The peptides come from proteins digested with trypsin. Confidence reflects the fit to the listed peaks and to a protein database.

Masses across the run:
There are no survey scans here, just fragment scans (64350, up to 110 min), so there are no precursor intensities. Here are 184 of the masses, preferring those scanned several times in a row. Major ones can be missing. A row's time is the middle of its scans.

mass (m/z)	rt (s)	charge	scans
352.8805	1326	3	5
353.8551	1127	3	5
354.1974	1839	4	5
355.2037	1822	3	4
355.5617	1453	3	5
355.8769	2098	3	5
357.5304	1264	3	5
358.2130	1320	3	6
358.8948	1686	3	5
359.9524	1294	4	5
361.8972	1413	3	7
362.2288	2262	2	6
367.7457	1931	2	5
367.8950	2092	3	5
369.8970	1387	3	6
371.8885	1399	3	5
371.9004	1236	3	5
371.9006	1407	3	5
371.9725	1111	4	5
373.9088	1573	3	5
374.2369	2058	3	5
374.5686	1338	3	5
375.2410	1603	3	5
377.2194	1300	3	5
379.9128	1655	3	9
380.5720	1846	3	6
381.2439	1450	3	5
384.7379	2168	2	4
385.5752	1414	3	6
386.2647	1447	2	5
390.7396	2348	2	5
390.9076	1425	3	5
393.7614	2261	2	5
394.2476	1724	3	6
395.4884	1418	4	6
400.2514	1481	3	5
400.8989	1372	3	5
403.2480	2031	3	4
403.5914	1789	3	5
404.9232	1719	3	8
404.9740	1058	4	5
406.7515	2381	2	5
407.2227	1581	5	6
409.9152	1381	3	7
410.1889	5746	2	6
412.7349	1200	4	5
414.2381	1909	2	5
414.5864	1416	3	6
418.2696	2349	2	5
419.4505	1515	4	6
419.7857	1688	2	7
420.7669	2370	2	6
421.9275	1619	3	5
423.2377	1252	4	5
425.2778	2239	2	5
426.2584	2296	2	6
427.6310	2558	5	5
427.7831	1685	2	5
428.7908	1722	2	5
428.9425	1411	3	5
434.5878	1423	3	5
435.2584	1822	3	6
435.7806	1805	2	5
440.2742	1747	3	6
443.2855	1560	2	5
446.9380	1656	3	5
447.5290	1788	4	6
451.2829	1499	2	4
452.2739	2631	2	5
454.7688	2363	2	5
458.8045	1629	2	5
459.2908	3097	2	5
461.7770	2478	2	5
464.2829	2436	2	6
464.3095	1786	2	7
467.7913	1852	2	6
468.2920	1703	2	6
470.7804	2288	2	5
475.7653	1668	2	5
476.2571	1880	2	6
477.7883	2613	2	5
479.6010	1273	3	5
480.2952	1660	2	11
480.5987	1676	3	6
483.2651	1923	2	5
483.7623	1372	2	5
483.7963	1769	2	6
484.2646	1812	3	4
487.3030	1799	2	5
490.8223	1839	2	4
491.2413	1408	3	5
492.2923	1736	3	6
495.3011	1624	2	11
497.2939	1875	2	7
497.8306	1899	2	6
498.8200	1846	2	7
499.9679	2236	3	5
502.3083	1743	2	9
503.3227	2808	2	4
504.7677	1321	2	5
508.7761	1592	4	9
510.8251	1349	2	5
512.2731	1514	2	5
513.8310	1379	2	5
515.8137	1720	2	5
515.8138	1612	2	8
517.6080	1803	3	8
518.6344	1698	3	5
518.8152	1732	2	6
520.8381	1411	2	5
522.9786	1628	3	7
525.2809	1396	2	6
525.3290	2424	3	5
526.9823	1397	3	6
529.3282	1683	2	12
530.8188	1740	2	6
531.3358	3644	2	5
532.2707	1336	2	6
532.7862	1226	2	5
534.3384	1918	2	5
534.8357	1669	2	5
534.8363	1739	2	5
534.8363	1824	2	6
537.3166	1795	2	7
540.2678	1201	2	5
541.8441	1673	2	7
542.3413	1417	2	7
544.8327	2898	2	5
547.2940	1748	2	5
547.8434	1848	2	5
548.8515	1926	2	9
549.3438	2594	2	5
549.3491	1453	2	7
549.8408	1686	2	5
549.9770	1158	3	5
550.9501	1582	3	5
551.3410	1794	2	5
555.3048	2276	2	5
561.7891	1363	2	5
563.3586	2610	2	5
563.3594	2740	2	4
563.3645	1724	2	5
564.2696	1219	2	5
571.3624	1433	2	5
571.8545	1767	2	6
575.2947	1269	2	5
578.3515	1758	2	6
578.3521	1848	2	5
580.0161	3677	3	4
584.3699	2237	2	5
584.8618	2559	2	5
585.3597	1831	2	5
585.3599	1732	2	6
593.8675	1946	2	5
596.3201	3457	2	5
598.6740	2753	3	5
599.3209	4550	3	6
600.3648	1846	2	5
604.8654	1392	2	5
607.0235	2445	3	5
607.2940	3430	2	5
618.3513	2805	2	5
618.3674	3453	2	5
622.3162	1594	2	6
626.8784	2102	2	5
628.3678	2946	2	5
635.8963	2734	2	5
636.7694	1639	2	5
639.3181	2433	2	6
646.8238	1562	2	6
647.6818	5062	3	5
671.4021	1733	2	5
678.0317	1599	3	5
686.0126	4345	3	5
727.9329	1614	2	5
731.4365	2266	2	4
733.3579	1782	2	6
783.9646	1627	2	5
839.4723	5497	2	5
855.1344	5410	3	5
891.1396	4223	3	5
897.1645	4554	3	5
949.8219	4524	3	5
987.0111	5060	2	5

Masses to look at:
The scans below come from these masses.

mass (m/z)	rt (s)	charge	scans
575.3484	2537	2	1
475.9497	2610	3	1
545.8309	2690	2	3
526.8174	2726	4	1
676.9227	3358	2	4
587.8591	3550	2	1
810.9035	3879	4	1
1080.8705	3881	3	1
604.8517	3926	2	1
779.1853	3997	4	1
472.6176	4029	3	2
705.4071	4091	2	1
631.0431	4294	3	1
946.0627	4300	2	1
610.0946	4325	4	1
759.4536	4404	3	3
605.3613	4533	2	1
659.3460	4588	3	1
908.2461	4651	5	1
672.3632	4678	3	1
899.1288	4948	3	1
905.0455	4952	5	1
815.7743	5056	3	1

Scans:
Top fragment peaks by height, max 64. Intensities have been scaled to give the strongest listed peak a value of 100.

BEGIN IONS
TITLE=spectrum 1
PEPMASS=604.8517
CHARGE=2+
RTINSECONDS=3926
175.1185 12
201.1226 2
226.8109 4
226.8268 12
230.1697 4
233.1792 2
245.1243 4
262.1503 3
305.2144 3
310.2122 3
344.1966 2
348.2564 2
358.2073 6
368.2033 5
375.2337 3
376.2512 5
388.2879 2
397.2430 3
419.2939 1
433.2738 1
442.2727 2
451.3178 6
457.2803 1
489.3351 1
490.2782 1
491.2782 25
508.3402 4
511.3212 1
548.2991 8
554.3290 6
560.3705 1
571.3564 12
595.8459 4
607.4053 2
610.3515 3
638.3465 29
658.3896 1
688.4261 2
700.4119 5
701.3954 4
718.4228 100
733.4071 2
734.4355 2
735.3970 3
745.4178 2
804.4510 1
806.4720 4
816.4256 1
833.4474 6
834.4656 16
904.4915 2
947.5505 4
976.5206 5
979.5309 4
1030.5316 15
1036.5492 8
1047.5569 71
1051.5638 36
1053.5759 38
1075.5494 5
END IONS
Identified fragments:
175.1185,y1 +R
262.1503,y2 +S
375.2337,y3 +L
571.3564,y5 +PV
718.4228,y6 +F
833.4474,y7 +D
376.2512,b1 +(tmtpro)-A
491.2782,b2 +D
638.3465,b3 +F
735.3970,b4 +P
834.4656,b5 +V
947.5505,b6 +L
245.1243,y2-NH3
358.2073,y3-NH3
457.2803,y4-NH3
554.3290,y5-NH3
700.4119,y6-H2O
701.3954,y6-NH3
816.4256,y7-NH3
348.2564,a1
610.3515,a3
806.4720,a5
595.8459,precursor-H2O++
201.1226,internal-LS
310.2122,internal-PVL
344.1966,internal-FPV
397.2430,internal-PVLS
305.2144,tag ion
First choice: (tmtpro)-ADFPVLSR
Chance of being right: 0.99

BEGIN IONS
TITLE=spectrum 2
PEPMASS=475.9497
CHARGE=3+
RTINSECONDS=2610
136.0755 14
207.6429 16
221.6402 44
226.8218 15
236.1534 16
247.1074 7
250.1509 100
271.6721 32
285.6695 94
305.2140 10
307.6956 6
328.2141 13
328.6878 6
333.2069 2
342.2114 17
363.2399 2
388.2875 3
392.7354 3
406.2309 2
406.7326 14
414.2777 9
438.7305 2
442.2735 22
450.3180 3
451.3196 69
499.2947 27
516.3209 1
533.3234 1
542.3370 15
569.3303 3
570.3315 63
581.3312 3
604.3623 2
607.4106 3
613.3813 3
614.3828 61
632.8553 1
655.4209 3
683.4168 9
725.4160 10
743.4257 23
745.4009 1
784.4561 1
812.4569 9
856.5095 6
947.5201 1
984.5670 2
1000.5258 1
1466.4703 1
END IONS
Identified fragments:
451.3196,y1 +K(tmtpro)
614.3828,y2 +Y
307.6956,y2++
743.4257,y3 +E
856.5095,y4 +L
984.5670,y6 +GA
442.2735,b1 +(tmtpro)-H
221.6402,b1++
499.2947,b2 +G
250.1509,b2++
570.3315,b3 +A
285.6695,b3++
683.4168,b4 +L
342.2114,b4++
812.4569,b5 +E
406.7326,b5++
725.4160,y3-H2O
333.2069,b4-H2O++
414.2777,a1
542.3370,a3
655.4209,a4
136.0755,Y immonium
305.2140,tag ion
First choice: (tmtpro)-HGALEYK(tmtpro)
Chance of being right: 0.99

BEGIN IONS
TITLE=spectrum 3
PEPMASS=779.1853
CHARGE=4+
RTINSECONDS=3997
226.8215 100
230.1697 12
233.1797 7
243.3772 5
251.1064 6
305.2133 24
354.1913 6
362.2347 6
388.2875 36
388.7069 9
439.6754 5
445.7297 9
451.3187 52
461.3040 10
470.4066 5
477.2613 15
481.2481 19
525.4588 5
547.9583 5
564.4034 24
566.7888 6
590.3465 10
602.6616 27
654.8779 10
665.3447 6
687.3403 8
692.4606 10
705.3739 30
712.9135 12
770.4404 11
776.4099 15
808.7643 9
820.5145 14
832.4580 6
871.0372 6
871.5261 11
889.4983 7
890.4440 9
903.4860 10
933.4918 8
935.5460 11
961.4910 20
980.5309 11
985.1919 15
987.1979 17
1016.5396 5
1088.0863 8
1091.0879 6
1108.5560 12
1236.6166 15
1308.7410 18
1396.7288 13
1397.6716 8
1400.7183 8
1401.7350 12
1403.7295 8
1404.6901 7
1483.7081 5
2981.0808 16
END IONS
Identified fragments:
451.3187,y1 +K(tmtpro)
564.4034,y2 +L
692.4606,y3 +Q
820.5145,y4 +Q
935.5460,y5 +D
1308.7410,y8 +PYL
654.8779,y8++
362.2347,b1 +(tmtpro)-G
477.2613,b2 +D
590.3465,b3 +I
705.3739,b4 +D
776.4099,b5 +A
890.4440,b6 +N
961.4910,b7 +A
1108.5560,b8 +F
1236.6166,b9 +Q
687.3403,b10++ +H
903.4860,b11++ +K(tmtpro)
602.6616,b11+++
933.4918,a7
305.2133,tag ion
First choice: (tmtpro)-GDIDANAFQHK(tmtpro)PYLDQQLK(tmtpro)
Chance of being right: 0.65
Also possible: (tmtpro)-GDIDANAFQHK(tmtpro)PYLDQQIK(tmtpro) (confidence 0.35)

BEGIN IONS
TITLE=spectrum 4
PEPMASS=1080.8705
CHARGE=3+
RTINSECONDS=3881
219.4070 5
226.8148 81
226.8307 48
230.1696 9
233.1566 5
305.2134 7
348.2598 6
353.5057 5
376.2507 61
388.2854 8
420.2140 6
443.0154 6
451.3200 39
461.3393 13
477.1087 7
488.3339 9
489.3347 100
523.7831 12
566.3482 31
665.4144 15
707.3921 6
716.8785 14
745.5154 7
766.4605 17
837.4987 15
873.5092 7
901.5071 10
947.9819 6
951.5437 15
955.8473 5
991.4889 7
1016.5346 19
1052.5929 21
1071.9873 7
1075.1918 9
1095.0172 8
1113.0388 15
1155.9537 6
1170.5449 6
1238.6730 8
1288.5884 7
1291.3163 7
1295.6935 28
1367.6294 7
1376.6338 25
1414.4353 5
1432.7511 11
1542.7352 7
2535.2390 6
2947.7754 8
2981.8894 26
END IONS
Identified fragments:
451.3200,y1 +K(tmtpro)
566.3482,y2 +D
665.4144,y3 +V
766.4605,y4 +T
837.4987,y5 +A
951.5437,y6 +N
1052.5929,y7 +T
1238.6730,y8 +W
1295.6935,y9 +G
1432.7511,y10 +H
716.8785,y10++
947.9819,y14++
991.4889,y15++ +S
1113.0388,y17++ +GW
1170.5449,y18++ +N(deam)
1376.6338,y22++
376.2507,b1 +(tmtpro)-A
489.3347,b2 +I
901.5071,b6
1016.5346,b7 +N(deam)
1095.0172,b17++
1288.5884,b21++
1367.6294,y22-H2O++
348.2598,a1
461.3393,a2
873.5092,a6
1075.1918,precursor-NH3+++
305.2134,tag ion
First choice: (tmtpro)-AIPNNSN(deam)GWSGQNYHGWTNATVDK(tmtpro)
Chance of being right: 0.99

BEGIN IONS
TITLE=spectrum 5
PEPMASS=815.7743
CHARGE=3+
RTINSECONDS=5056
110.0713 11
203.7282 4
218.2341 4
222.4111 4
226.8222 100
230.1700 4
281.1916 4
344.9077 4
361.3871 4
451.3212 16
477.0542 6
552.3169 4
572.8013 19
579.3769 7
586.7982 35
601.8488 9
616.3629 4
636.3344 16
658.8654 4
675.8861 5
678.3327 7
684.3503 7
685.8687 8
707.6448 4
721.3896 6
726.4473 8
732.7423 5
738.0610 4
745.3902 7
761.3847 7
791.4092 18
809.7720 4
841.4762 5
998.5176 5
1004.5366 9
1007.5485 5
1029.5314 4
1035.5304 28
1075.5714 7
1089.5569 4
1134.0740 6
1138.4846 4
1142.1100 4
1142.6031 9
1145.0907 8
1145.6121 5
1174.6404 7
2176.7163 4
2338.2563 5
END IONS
Identified fragments:
451.3212,y1 +K(tmtpro)
579.3769,y3 +GA
726.4473,y4 +F
841.4762,y5 +D
1004.5366,y6 +Y
1075.5714,y7 +A
1174.6404,y8 +V
678.3327,b3 +(tmtpro)-EDE
791.4092,b4 +L
1035.5304,b6 +PF
586.7982,b7++ +H
636.3344,b8++ +V
685.8687,b9++ +V
721.3896,b10++ +A
809.7720,precursor-H2O+++
110.0713,H immonium
First choice: (tmtpro)-EDELPFHVVAYDFGAK(tmtpro)
Chance of being right: 0.90

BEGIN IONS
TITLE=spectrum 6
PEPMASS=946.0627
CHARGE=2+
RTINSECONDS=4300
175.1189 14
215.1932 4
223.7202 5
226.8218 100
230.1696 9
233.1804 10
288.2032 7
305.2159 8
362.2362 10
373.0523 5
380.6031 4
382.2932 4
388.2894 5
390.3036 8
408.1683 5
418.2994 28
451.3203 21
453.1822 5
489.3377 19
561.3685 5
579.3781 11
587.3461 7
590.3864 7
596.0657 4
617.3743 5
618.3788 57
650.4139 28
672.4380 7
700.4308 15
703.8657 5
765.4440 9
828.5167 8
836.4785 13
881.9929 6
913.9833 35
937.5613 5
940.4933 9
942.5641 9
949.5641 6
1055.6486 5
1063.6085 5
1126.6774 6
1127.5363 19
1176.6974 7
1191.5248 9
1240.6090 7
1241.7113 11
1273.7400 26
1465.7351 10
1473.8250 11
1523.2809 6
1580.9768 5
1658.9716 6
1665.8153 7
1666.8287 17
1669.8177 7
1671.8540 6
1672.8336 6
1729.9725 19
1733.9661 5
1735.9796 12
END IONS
Identified fragments:
451.3203,y1 +K(tmtpro)
579.3781,y2 +Q
650.4139,y3 +A
765.4440,y4 +D
836.4785,y5 +A
949.5641,y6 +L
1063.6085,y7 +N
1176.6974,y8 +I
1273.7400,y9 +P
1473.8250,y11 +AE
418.2994,b1 +(tmtpro)-L
489.3377,b2 +A
618.3788,b3 +E
828.5167,b5 +PI
942.5641,b6 +N
1055.6486,b7 +L
1126.6774,b8 +A
1241.7113,b9 +D
561.3685,y2-H2O
390.3036,a1
590.3864,a3
937.5613,precursor-NH3++
305.2159,tag ion
First choice: (tmtpro)-LAEPINLADAQK(tmtpro)
Chance of being right: 0.99

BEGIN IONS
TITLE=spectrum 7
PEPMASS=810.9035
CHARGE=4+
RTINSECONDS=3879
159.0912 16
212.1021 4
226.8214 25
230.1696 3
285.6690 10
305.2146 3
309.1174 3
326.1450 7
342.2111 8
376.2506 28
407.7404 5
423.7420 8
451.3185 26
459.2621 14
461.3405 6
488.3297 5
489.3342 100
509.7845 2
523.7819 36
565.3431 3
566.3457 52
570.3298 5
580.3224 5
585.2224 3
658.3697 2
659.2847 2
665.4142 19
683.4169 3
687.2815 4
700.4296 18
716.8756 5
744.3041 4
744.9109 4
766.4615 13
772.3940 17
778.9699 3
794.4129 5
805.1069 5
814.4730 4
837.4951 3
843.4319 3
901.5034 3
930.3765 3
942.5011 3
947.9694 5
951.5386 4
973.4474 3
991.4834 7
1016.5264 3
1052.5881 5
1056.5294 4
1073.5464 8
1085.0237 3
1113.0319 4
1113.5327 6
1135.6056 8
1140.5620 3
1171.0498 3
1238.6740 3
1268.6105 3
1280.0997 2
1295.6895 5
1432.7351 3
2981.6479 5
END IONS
Same neutral mass as scan 4, in a different charge state and at about the same time. Shared peaks include scan 4's y7, y8, y9, y10, y10++, y14++, y15++ and y17++.
Identified fragments:
451.3185,y1 +K(tmtpro)
566.3457,y2 +D
665.4142,y3 +V
766.4615,y4 +T
837.4951,y5 +A
951.5386,y6 +N
1052.5881,y7 +T
1238.6740,y8 +W
1295.6895,y9 +G
1432.7351,y10 +H
716.8756,y10++
947.9694,y14++
991.4834,y15++ +S
1113.0319,y17++ +GW
376.2506,b1 +(tmtpro)-A
489.3342,b2 +I
700.4296,b4 +PN
814.4730,b5 +N
901.5034,b6 +S
1016.5264,b7 +N(deam)
1073.5464,b8 +G
973.4474,b15++
1056.5294,b8-NH3
461.3405,a2
212.1021,internal-PN
326.1450,internal-PNN
585.2224,internal-PNNSN(deam)G
159.0912,W immonium
305.2146,tag ion
1113.5327,y17++ isotope
First choice: (tmtpro)-AIPNNSN(deam)GWSGQNYHGWTNATVDK(tmtpro)
Chance of being right: 0.99

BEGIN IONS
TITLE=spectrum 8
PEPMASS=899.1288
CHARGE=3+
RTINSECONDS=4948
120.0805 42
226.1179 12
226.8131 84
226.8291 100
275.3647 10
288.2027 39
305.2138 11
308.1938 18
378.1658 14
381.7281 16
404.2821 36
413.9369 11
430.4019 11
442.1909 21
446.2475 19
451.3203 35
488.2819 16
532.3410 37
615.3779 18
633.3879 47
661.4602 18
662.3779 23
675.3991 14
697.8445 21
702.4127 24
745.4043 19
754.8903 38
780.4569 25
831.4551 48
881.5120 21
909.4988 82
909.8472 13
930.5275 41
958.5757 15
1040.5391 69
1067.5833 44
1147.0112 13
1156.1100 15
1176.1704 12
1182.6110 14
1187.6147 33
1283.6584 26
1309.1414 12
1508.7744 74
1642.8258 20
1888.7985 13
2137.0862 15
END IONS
Identified fragments:
288.2027,y2 +LR
488.2819,y4 +AE
702.4127,y6 +TI
831.4551,y7 +E
930.5275,y8 +V
1067.5833,y9 +H
1182.6110,y10 +D
1283.6584,y11 +T
1508.7744,y13 +PQ
754.8903,y13++
404.2821,b1 +(tmtpro)-V
532.3410,b2 +Q
633.3879,b3 +T
780.4569,b4 +F
909.4988,b5 +E
1040.5391,b6 +M
1187.6147,b7 +F
697.8445,y12-NH3++
615.3779,b3-H2O
226.1179,internal-PQ
378.1658,internal-TFE
442.1909,internal-PQTD
120.0805,F immonium
305.2138,tag ion
First choice: (tmtpro)-VQTFEMFPQTDHVETIAELR
Chance of being right: 0.99

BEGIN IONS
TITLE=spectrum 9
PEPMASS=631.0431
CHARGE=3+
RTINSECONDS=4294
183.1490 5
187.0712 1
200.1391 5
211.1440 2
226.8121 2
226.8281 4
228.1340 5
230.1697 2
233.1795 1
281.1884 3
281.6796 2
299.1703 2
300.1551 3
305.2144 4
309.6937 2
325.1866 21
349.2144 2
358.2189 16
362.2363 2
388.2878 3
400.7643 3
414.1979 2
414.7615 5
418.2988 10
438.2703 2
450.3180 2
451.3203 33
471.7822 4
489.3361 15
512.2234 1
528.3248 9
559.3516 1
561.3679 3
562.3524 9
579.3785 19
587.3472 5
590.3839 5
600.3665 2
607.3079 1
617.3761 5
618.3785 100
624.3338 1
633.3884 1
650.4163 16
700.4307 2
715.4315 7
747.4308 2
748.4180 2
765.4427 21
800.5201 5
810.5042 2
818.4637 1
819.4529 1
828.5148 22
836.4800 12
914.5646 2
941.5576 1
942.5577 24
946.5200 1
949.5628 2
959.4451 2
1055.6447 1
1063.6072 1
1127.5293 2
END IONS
Same neutral mass as scan 6, at another charge and at about the same time. The peaks in common include scan 6's b7, y1, y2, y3, y4, y5, y6 and y7.
Identified fragments:
451.3203,y1 +K(tmtpro)
579.3785,y2 +Q
650.4163,y3 +A
765.4427,y4 +D
836.4800,y5 +A
949.5628,y6 +L
1063.6072,y7 +N
418.2988,b1 +(tmtpro)-L
489.3361,b2 +A
618.3785,b3 +E
715.4315,b4 +P
828.5148,b5 +I
942.5577,b6 +N
1055.6447,b7 +L
561.3679,y2-H2O
562.3524,y2-NH3
281.6796,y2-NH3++
633.3884,y3-NH3
747.4308,y4-H2O
748.4180,y4-NH3
818.4637,y5-H2O
819.4529,y5-NH3
600.3665,b3-H2O
810.5042,b5-H2O
590.3839,a3
800.5201,a5
914.5646,a6
183.1490,internal-PI-CO
187.0712,internal-AD
200.1391,internal-IN-CO
211.1440,internal-PI
228.1340,internal-IN
299.1703,internal-NLA
300.1551,internal-LAD
325.1866,internal-PIN
414.1979,internal-NLAD
438.2703,internal-PINL
624.3338,internal-PINLAD
305.2144,tag ion
First choice: (tmtpro)-LAEPINLADAQK(tmtpro)
Chance of being right: 0.99

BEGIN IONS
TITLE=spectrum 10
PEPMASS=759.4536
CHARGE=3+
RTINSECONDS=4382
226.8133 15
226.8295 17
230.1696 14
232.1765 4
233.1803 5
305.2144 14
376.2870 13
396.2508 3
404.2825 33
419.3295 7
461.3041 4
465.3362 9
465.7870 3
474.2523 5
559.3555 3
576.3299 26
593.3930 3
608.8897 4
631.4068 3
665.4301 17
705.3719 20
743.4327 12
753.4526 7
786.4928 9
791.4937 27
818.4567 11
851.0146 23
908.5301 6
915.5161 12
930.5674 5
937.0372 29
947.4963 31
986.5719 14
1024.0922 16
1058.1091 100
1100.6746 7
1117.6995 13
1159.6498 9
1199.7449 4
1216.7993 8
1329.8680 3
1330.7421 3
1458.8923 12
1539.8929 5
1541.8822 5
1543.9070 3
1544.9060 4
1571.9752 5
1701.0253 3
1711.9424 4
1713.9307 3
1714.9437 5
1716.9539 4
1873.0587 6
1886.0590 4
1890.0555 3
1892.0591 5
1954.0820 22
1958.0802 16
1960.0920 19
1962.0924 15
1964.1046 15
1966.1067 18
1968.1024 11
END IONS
Identified fragments:
608.8897,y8++
665.4301,y9++ +I
1458.8923,y10 +E
1571.9752,y11 +I
786.4928,y11++
1701.0253,y12 +E
851.0146,y12++
908.5301,y13++ +D
1873.0587,y14 +G
937.0372,y14++
404.2825,b1 +(tmtpro)-V
461.3041,b2 +G
576.3299,b3 +D
705.3719,b4 +E
818.4567,b5 +I
947.4963,b6 +E
1199.7449,y8-NH3
376.2870,a1
753.4526,precursor-H2O+++
305.2144,tag ion
First choice: (tmtpro)-VGDEIEIIGIRPTQK(tmtpro)
Chance of being right: 0.99

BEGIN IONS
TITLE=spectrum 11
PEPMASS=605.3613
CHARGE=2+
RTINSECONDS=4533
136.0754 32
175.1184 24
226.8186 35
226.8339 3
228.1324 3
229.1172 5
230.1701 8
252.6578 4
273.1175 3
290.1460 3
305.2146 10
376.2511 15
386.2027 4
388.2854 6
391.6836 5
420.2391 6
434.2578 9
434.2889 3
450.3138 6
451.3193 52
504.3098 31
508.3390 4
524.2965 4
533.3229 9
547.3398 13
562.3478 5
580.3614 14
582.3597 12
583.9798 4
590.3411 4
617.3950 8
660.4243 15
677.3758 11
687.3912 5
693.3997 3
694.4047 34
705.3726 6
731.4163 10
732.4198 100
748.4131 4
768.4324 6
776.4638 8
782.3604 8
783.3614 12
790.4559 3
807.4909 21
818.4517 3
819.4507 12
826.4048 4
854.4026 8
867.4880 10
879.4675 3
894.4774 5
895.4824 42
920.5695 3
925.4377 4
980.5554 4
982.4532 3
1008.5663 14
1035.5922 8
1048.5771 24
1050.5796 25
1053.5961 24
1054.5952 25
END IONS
Identified fragments:
175.1184,y1 +R
290.1460,y2 +D
776.4638,y6
434.2578,b1 +(tmtpro)-E
547.3398,b2 +I
660.4243,b3 +I
807.4909,b4 +F
920.5695,b5 +L
1035.5922,b6 +D
273.1175,y2-NH3
386.2027,y3-NH3
305.2146,tag ion
First choice: (tmtpro)-EIIFLDR
Chance of being right: 0.90
Looks chimeric with: (tmtpro)-AQLDYLINEK(tmtpro) [z=3] - y1 451.3193, b2 504.3098, y2 580.3614, b3 617.3950, y3 694.4047, b4 732.4198, b5 895.4824, b6 1008.5663

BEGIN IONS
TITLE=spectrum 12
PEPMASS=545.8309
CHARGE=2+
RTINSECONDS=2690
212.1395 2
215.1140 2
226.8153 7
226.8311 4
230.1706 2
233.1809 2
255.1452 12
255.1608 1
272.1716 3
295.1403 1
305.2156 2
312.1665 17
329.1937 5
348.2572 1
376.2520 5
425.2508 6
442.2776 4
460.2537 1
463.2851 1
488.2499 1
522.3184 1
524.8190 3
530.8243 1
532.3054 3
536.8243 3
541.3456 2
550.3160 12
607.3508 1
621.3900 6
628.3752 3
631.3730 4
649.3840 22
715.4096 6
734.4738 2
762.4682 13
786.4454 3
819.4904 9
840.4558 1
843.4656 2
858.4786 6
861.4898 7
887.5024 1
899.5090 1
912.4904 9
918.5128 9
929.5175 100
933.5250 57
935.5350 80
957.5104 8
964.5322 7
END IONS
Identified fragments:
272.1716,y2 +PR
329.1937,y3 +G
442.2776,y4 +L
541.3456,y5 +V
628.3752,y6 +S
715.4096,y7 +S
376.2520,b1 +(tmtpro)-A
463.2851,b2 +S
550.3160,b3 +S
649.3840,b4 +V
762.4682,b5 +L
819.4904,b6 +G
255.1452,y2-NH3
312.1665,y3-NH3
425.2508,y4-NH3
532.3054,b3-H2O
631.3730,b4-H2O
348.2572,a1
522.3184,a3
621.3900,a4
734.4738,a5
536.8243,precursor-H2O++
305.2156,tag ion
First choice: (tmtpro)-ASSVLGPR
Chance of being right: 0.99

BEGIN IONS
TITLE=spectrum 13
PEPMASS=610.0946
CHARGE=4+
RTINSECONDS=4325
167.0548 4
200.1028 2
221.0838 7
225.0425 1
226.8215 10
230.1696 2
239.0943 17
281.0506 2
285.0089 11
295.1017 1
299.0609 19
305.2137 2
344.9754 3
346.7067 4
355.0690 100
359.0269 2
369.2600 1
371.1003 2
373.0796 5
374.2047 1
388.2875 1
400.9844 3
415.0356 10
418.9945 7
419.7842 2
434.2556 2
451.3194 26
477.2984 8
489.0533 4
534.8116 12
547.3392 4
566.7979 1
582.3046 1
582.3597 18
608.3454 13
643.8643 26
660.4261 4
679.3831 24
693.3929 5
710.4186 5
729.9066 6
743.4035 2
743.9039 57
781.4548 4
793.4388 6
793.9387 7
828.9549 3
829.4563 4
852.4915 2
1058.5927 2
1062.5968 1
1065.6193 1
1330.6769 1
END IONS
Identified fragments:
451.3194,y1 +K(tmtpro)
582.3597,y2 +M
710.4186,y3 +Q
781.4548,y4 +A
852.4915,y5 +A
369.2600,b1++ +(tmtpro)-K(tmtpro)
419.7842,b2++ +T
477.2984,b3++ +N(deam)
534.8116,b4++ +D
608.3454,b5++ +F
643.8643,b6++ +A
679.3831,b7++ +A
743.9039,b8++ +E
793.4388,b9++ +V
828.9549,b10++ +A
693.3929,y3-NH3
1062.5968,y7-H2O
200.1028,internal-AQ
305.2137,tag ion
793.9387,b9++ isotope
829.4563,b10++ isotope
First choice: (tmtpro)-K(tmtpro)TN(deam)DFAAEVAAQMK(tmtpro)
Chance of being right: 0.98

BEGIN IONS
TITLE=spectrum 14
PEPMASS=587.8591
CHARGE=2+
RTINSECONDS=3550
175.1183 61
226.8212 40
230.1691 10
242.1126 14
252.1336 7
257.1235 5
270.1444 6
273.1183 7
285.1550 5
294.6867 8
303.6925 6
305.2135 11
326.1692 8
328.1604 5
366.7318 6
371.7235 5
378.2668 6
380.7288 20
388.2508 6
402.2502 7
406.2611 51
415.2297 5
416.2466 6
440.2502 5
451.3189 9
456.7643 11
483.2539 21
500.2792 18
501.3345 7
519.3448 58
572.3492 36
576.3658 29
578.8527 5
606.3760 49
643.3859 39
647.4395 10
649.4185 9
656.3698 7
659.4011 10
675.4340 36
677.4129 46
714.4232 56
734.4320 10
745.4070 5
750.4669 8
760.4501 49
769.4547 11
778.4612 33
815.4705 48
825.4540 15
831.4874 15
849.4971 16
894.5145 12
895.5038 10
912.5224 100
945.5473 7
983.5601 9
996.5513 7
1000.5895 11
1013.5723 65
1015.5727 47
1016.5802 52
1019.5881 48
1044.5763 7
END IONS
Identified fragments:
175.1183,y1 +R
500.2792,y4 +PLD
656.3698,y6 +GV
769.4547,y7 +L
406.2611,b1 +(tmtpro)-T
519.3448,b2 +L
576.3658,b3 +G
675.4340,b4 +V
1000.5895,b7 +PLD
273.1183,y2-NH3
483.2539,y4-NH3
501.3345,b2-H2O
378.2668,a1
647.4395,a4
578.8527,precursor-H2O++
326.1692,internal-PLD
305.2135,tag ion
First choice: (tmtpro)-TLGVPLDR
Chance of being right: 0.98
Looks chimeric with: (tmtpro)-TISATAPTAAGQVLR [z=3] - y5 572.3492, b3 606.3760, y6 643.3859, b4 677.4129, y7 714.4232, b5 778.4612, y8 815.4705, b6 849.4971, y9 912.5224, y10 983.5601

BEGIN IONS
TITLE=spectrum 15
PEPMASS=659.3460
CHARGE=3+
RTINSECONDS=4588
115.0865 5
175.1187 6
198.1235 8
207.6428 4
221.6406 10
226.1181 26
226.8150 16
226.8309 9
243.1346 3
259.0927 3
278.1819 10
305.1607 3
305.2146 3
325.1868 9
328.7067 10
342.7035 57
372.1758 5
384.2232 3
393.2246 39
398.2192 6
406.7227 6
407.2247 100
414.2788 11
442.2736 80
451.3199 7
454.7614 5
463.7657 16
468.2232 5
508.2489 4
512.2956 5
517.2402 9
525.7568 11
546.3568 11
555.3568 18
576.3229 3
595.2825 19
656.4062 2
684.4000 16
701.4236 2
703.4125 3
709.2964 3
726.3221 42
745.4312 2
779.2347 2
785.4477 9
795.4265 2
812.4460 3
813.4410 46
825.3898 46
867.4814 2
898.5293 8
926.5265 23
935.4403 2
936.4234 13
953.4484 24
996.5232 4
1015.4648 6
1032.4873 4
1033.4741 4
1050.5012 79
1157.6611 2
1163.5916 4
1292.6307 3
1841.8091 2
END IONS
Identified fragments:
175.1187,y1 +R
393.2246,y3 +AF
508.2489,y4 +D
595.2825,y5 +S
726.3221,y6 +M
825.3898,y7 +V
953.4484,y8 +Q
1050.5012,y9 +P
525.7568,y9++
1163.5916,y10 +L
1292.6307,y11 +E
442.2736,b1 +(tmtpro)-H
221.6406,b1++
555.3568,b2 +I
278.1819,b2++
684.4000,b3 +E
342.7035,b3++
813.4410,b4 +E
407.2247,b4++
926.5265,b5 +L
463.7657,b5++
512.2956,b6++ +P
576.3229,b7++ +Q
305.1607,y2-NH3
709.2964,y6-NH3
935.4403,y8-H2O
936.4234,y8-NH3
468.2232,y8-H2O++
1032.4873,y9-H2O
1033.4741,y9-NH3
517.2402,y9-NH3++
795.4265,b4-H2O
398.2192,b4-H2O++
454.7614,b5-H2O++
414.2788,a1
656.4062,a3
785.4477,a4
898.5293,a5
198.1235,internal-PQ-CO
226.1181,internal-PQ
243.1346,internal-IE
259.0927,internal-EE
325.1868,internal-PQV
372.1758,internal-IEE
305.2146,tag ion
First choice: (tmtpro)-HIEELPQVMSDAFR
Chance of being right: 0.99

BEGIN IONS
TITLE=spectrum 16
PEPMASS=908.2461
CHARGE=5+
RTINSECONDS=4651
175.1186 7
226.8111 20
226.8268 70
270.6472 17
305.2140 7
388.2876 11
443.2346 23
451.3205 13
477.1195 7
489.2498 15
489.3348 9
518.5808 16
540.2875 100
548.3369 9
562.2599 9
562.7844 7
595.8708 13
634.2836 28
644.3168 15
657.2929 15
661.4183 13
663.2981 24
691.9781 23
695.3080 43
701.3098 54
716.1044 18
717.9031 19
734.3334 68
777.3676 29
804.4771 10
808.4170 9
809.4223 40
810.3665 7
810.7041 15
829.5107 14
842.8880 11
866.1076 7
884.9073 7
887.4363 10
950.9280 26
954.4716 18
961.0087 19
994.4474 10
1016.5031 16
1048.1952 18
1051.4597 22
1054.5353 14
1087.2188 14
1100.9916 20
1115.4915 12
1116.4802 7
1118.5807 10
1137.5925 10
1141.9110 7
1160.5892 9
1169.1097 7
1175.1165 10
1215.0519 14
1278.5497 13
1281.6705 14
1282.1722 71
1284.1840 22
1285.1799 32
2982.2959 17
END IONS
Identified fragments:
175.1186,y1 +R
443.2346,y4 +PGN
540.2875,y5 +P
270.6472,y5++
1115.4915,y10
1278.5497,y11 +Y
1169.1097,y18++
489.2498,b6++
562.7844,b7++ +F
644.3168,b8++ +Y
777.3676,b10++ +HE
518.5808,b10+++
842.8880,b11++ +M
562.2599,b11+++
950.9280,b13++ +TD
634.2836,b13+++
994.4474,b14++ +S
663.2981,b14+++
1051.4597,b15++ +N
701.3098,b15+++
1100.9916,b16++ +V
734.3334,b16+++
1215.0519,b18++ +ID
810.3665,b18+++
954.4716,b19+++ +K(tmtpro)
1016.5031,b21+++ +VS
1087.2188,b23+++ +LV
1160.5892,b25+++ +YG
548.3369,internal-DK(tmtpro)
661.4183,internal-IDK(tmtpro)
305.2140,tag ion
810.7041,b18+++ isotope
First choice: (tmtpro)-TREGNDFYHEMTDSNVIDK(tmtpro)VSLVYGQM(ox)NEPPGNR
Chance of being right: 0.99

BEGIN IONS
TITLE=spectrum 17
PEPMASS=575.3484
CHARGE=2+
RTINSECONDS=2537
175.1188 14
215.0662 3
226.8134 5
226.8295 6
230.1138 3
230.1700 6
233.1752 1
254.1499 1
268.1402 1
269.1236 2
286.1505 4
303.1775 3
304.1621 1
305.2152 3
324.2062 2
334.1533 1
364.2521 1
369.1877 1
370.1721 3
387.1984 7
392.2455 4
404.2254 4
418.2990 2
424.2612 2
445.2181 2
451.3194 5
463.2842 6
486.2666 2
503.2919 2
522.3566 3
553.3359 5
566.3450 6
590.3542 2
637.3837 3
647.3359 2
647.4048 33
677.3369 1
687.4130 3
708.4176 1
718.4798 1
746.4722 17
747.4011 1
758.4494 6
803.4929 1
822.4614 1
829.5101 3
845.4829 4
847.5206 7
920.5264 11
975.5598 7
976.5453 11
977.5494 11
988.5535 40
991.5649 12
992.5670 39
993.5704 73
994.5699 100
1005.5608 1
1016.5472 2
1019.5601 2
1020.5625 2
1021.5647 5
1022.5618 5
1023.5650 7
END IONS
Identified fragments:
175.1188,y1 +R
303.1775,y2 +Q
404.2254,y3 +T
503.2919,y4 +V
687.4130,y6 +LA
758.4494,y7 +A
392.2455,b1 +(tmtpro)-S
463.2842,b2 +A
647.4048,b4 +LA
746.4722,b5 +V
847.5206,b6 +T
286.1505,y2-NH3
387.1984,y3-NH3
486.2666,y4-NH3
829.5101,b6-H2O
364.2521,a1
718.4798,a5
566.3450,precursor-H2O++
305.2152,tag ion
First choice: (tmtpro)-SALAVTQR
Chance of being right: 0.99

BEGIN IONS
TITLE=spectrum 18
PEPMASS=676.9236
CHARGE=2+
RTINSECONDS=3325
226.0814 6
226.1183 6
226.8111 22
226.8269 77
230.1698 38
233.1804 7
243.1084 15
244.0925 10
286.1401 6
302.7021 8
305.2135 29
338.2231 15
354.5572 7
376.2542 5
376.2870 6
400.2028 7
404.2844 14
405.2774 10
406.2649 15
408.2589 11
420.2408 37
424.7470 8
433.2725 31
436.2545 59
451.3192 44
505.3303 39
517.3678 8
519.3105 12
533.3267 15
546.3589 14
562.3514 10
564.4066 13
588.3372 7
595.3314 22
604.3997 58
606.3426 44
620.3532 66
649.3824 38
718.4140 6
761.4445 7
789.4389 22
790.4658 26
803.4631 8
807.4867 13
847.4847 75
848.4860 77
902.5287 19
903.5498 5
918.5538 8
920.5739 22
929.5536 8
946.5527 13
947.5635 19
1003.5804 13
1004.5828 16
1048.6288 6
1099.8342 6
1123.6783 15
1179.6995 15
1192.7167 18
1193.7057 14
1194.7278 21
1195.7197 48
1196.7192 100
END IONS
Identified fragments: nothing assigned
First choice: unassigned

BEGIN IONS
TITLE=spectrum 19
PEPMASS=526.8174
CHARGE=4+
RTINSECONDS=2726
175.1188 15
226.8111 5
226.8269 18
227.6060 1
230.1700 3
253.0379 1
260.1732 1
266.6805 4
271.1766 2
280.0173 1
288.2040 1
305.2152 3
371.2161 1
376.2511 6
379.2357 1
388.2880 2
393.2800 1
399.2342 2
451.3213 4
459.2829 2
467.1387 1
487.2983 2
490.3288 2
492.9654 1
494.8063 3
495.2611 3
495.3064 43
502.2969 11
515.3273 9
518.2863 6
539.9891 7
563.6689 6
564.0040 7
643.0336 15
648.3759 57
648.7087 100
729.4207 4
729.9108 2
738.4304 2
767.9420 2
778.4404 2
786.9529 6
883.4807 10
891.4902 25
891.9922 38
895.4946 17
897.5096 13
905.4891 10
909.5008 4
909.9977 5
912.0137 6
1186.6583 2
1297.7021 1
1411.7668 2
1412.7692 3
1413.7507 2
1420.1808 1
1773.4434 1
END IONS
Identified fragments:
175.1188,y1 +R
288.2040,y2 +L
487.2983,y4 +AQ
729.4207,y6 +EL
738.4304,y10++
786.9529,y11++ +P
376.2511,b1 +(tmtpro)-A
266.6805,b2++ +R
379.2357,b4++ +PQ
459.2829,b7+++ +GEK(tmtpro)
502.2969,b8+++ +E
539.9891,b9+++ +L
563.6689,b10+++ +A
271.1766,y2-NH3
399.2342,y3-NH3
729.9108,y10-NH3++
778.4404,y11-NH3++
515.3273,b2-NH3
305.2152,tag ion
564.0040,b10+++ isotope
First choice: (tmtpro)-ARPQGEK(tmtpro)ELAQLR
Chance of being right: 0.99

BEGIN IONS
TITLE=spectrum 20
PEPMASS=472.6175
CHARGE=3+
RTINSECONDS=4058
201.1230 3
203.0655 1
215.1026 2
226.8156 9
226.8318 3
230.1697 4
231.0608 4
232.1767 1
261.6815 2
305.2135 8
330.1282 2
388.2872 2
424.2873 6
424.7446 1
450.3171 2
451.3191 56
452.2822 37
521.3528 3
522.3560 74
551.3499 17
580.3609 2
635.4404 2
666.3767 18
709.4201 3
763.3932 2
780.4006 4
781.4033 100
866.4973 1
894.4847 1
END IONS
Identified fragments:
451.3191,y1 +K(tmtpro)
522.3560,y2 +A
261.6815,y2++
635.4404,y3 +I
452.2822,b1 +(tmtpro)-F
551.3499,b2 +V
666.3767,b3 +D
781.4033,b4 +D
894.4847,b5 +I
763.3932,b4-H2O
424.2873,a1
866.4973,a5
203.0655,internal-DD-CO
215.1026,internal-VD
231.0608,internal-DD
330.1282,internal-VDD
305.2135,tag ion
First choice: (tmtpro)-FVDDIAK(tmtpro)
Chance of being right: 0.99

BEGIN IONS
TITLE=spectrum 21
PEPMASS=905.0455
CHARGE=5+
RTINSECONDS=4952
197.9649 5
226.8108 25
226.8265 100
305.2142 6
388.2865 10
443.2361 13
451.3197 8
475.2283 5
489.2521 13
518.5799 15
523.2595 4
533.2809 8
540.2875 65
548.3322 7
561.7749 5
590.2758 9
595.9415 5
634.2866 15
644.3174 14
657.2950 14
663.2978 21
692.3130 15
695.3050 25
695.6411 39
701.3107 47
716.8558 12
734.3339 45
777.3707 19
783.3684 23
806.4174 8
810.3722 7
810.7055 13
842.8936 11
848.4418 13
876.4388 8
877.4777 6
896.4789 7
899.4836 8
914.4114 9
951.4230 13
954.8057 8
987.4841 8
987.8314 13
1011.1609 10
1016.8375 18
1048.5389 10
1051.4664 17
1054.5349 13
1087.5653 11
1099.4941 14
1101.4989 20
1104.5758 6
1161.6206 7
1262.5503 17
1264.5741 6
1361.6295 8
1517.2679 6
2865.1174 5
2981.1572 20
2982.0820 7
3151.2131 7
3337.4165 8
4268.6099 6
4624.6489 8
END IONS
Relative to scan 16, the neutral mass is about 16.00 Da lighter. Shared peaks include scan 16's b13+++, b14+++, b15++, b15+++, b16+++, b18+++, y4 and y5. Shifted by that mass: that scan's y10 to 1099.4941, y11 to 1262.5503.
Identified fragments:
443.2361,y4
540.2875,y5 +P
783.3684,y7 +NE
914.4114,y8 +M
1099.4941,y10 +GQ
1262.5503,y11 +Y
1361.6295,y12 +V
1104.5758,y17++
489.2521,b6++
644.3174,b8++ +FY
777.3707,b10++ +HE
518.5799,b10+++
842.8936,b11++ +M
595.9415,b12+++ +T
634.2866,b13+++ +D
663.2978,b14+++ +S
1051.4664,b15++ +N
701.3107,b15+++
734.3339,b16+++ +V
810.3722,b18+++ +ID
987.4841,b20+++ +K(tmtpro)V
523.2595,y5-NH3
548.3322,internal-DK(tmtpro)
305.2142,tag ion
810.7055,b18+++ isotope
First choice: (tmtpro)-TREGNDFYHEMTDSNVIDK(tmtpro)VSLVYGQMNEPPGNR
Chance of being right: 0.99

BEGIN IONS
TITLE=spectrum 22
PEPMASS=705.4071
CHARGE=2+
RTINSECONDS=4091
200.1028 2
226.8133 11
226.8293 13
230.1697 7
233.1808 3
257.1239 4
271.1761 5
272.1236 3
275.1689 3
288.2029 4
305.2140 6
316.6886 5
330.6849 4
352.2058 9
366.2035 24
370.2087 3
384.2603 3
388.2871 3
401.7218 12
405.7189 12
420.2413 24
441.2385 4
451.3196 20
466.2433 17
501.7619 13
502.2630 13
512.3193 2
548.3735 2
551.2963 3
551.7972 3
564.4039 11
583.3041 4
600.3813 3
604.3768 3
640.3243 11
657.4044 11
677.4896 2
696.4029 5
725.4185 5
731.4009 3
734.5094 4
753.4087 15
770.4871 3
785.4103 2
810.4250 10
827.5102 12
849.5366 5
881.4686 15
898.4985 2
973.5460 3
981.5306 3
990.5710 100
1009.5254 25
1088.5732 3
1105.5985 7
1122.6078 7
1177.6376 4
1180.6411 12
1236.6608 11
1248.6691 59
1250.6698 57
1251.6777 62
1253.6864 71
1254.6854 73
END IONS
Identified fragments:
288.2029,y2 +LR
600.3813,y5 +AQI
657.4044,y6 +G
770.4871,y7 +I
827.5102,y8 +G
990.5710,y9 +Y
420.2413,b1 +(tmtpro)-D
583.3041,b2 +Y
640.3243,b3 +G
753.4087,b4 +I
810.4250,b5 +G
881.4686,b6 +A
1009.5254,b7 +Q
1122.6078,b8 +I
271.1761,y2-NH3
384.2603,y3-NH3
512.3193,y4-NH3
973.5460,y9-NH3
725.4185,a4
981.5306,a7
696.4029,precursor-H2O++
257.1239,internal-GAQ
370.2087,internal-IGAQ
305.2140,tag ion
First choice: (tmtpro)-DYGIGAQILR
Chance of being right: 0.99

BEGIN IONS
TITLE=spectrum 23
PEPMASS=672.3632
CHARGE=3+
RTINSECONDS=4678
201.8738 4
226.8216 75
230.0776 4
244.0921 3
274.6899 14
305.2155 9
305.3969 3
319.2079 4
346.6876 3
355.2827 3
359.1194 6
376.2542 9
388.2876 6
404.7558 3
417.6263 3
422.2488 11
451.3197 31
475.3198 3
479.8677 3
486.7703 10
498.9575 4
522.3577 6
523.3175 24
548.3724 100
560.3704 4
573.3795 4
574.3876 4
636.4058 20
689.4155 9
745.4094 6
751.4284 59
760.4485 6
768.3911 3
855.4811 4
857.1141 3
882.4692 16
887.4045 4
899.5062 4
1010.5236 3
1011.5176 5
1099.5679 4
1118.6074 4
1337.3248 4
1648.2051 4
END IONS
Identified fragments:
451.3197,y1 +K(tmtpro)
548.3724,y2 +P
274.6899,y2++
376.2542,b1 +(tmtpro)-A
523.3175,b2 +F
636.4058,b3 +L
751.4284,b4 +D
882.4692,b5 +M
1010.5236,b6 +Q
230.0776,internal-DN
244.0921,internal-QD
359.1194,internal-QDD
305.2155,tag ion
First choice: (tmtpro)-AFLDMQDDNLPK(tmtpro)
Chance of being right: 0.99

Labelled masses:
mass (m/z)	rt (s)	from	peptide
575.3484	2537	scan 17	(tmtpro)-SALAVTQR
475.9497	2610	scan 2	(tmtpro)-HGALEYK(tmtpro)
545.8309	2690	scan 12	(tmtpro)-ASSVLGPR
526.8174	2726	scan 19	(tmtpro)-ARPQGEK(tmtpro)ELAQLR
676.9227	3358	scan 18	unknown
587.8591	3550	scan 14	(tmtpro)-TLGVPLDR
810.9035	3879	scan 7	(tmtpro)-AIPNNSN(deam)GWSGQNYHGWTNATVDK(tmtpro)
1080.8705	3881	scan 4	(tmtpro)-AIPNNSN(deam)GWSGQNYHGWTNATVDK(tmtpro)
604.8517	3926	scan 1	(tmtpro)-ADFPVLSR
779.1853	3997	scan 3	(tmtpro)-GDIDANAFQHK(tmtpro)PYLDQQLK(tmtpro) (I or L uncertain)
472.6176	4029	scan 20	(tmtpro)-FVDDIAK(tmtpro)
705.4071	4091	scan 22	(tmtpro)-DYGIGAQILR
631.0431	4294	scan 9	(tmtpro)-LAEPINLADAQK(tmtpro)
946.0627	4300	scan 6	(tmtpro)-LAEPINLADAQK(tmtpro)
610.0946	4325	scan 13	(tmtpro)-K(tmtpro)TN(deam)DFAAEVAAQMK(tmtpro)
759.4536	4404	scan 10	(tmtpro)-VGDEIEIIGIRPTQK(tmtpro)
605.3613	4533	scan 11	(tmtpro)-EIIFLDR
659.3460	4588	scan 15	(tmtpro)-HIEELPQVMSDAFR
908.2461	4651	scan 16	(tmtpro)-TREGNDFYHEMTDSNVIDK(tmtpro)VSLVYGQM(ox)NEPPGNR
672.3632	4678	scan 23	(tmtpro)-AFLDMQDDNLPK(tmtpro)
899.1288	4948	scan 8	(tmtpro)-VQTFEMFPQTDHVETIAELR
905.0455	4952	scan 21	(tmtpro)-TREGNDFYHEMTDSNVIDK(tmtpro)VSLVYGQMNEPPGNR
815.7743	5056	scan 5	(tmtpro)-EDELPFHVVAYDFGAK(tmtpro)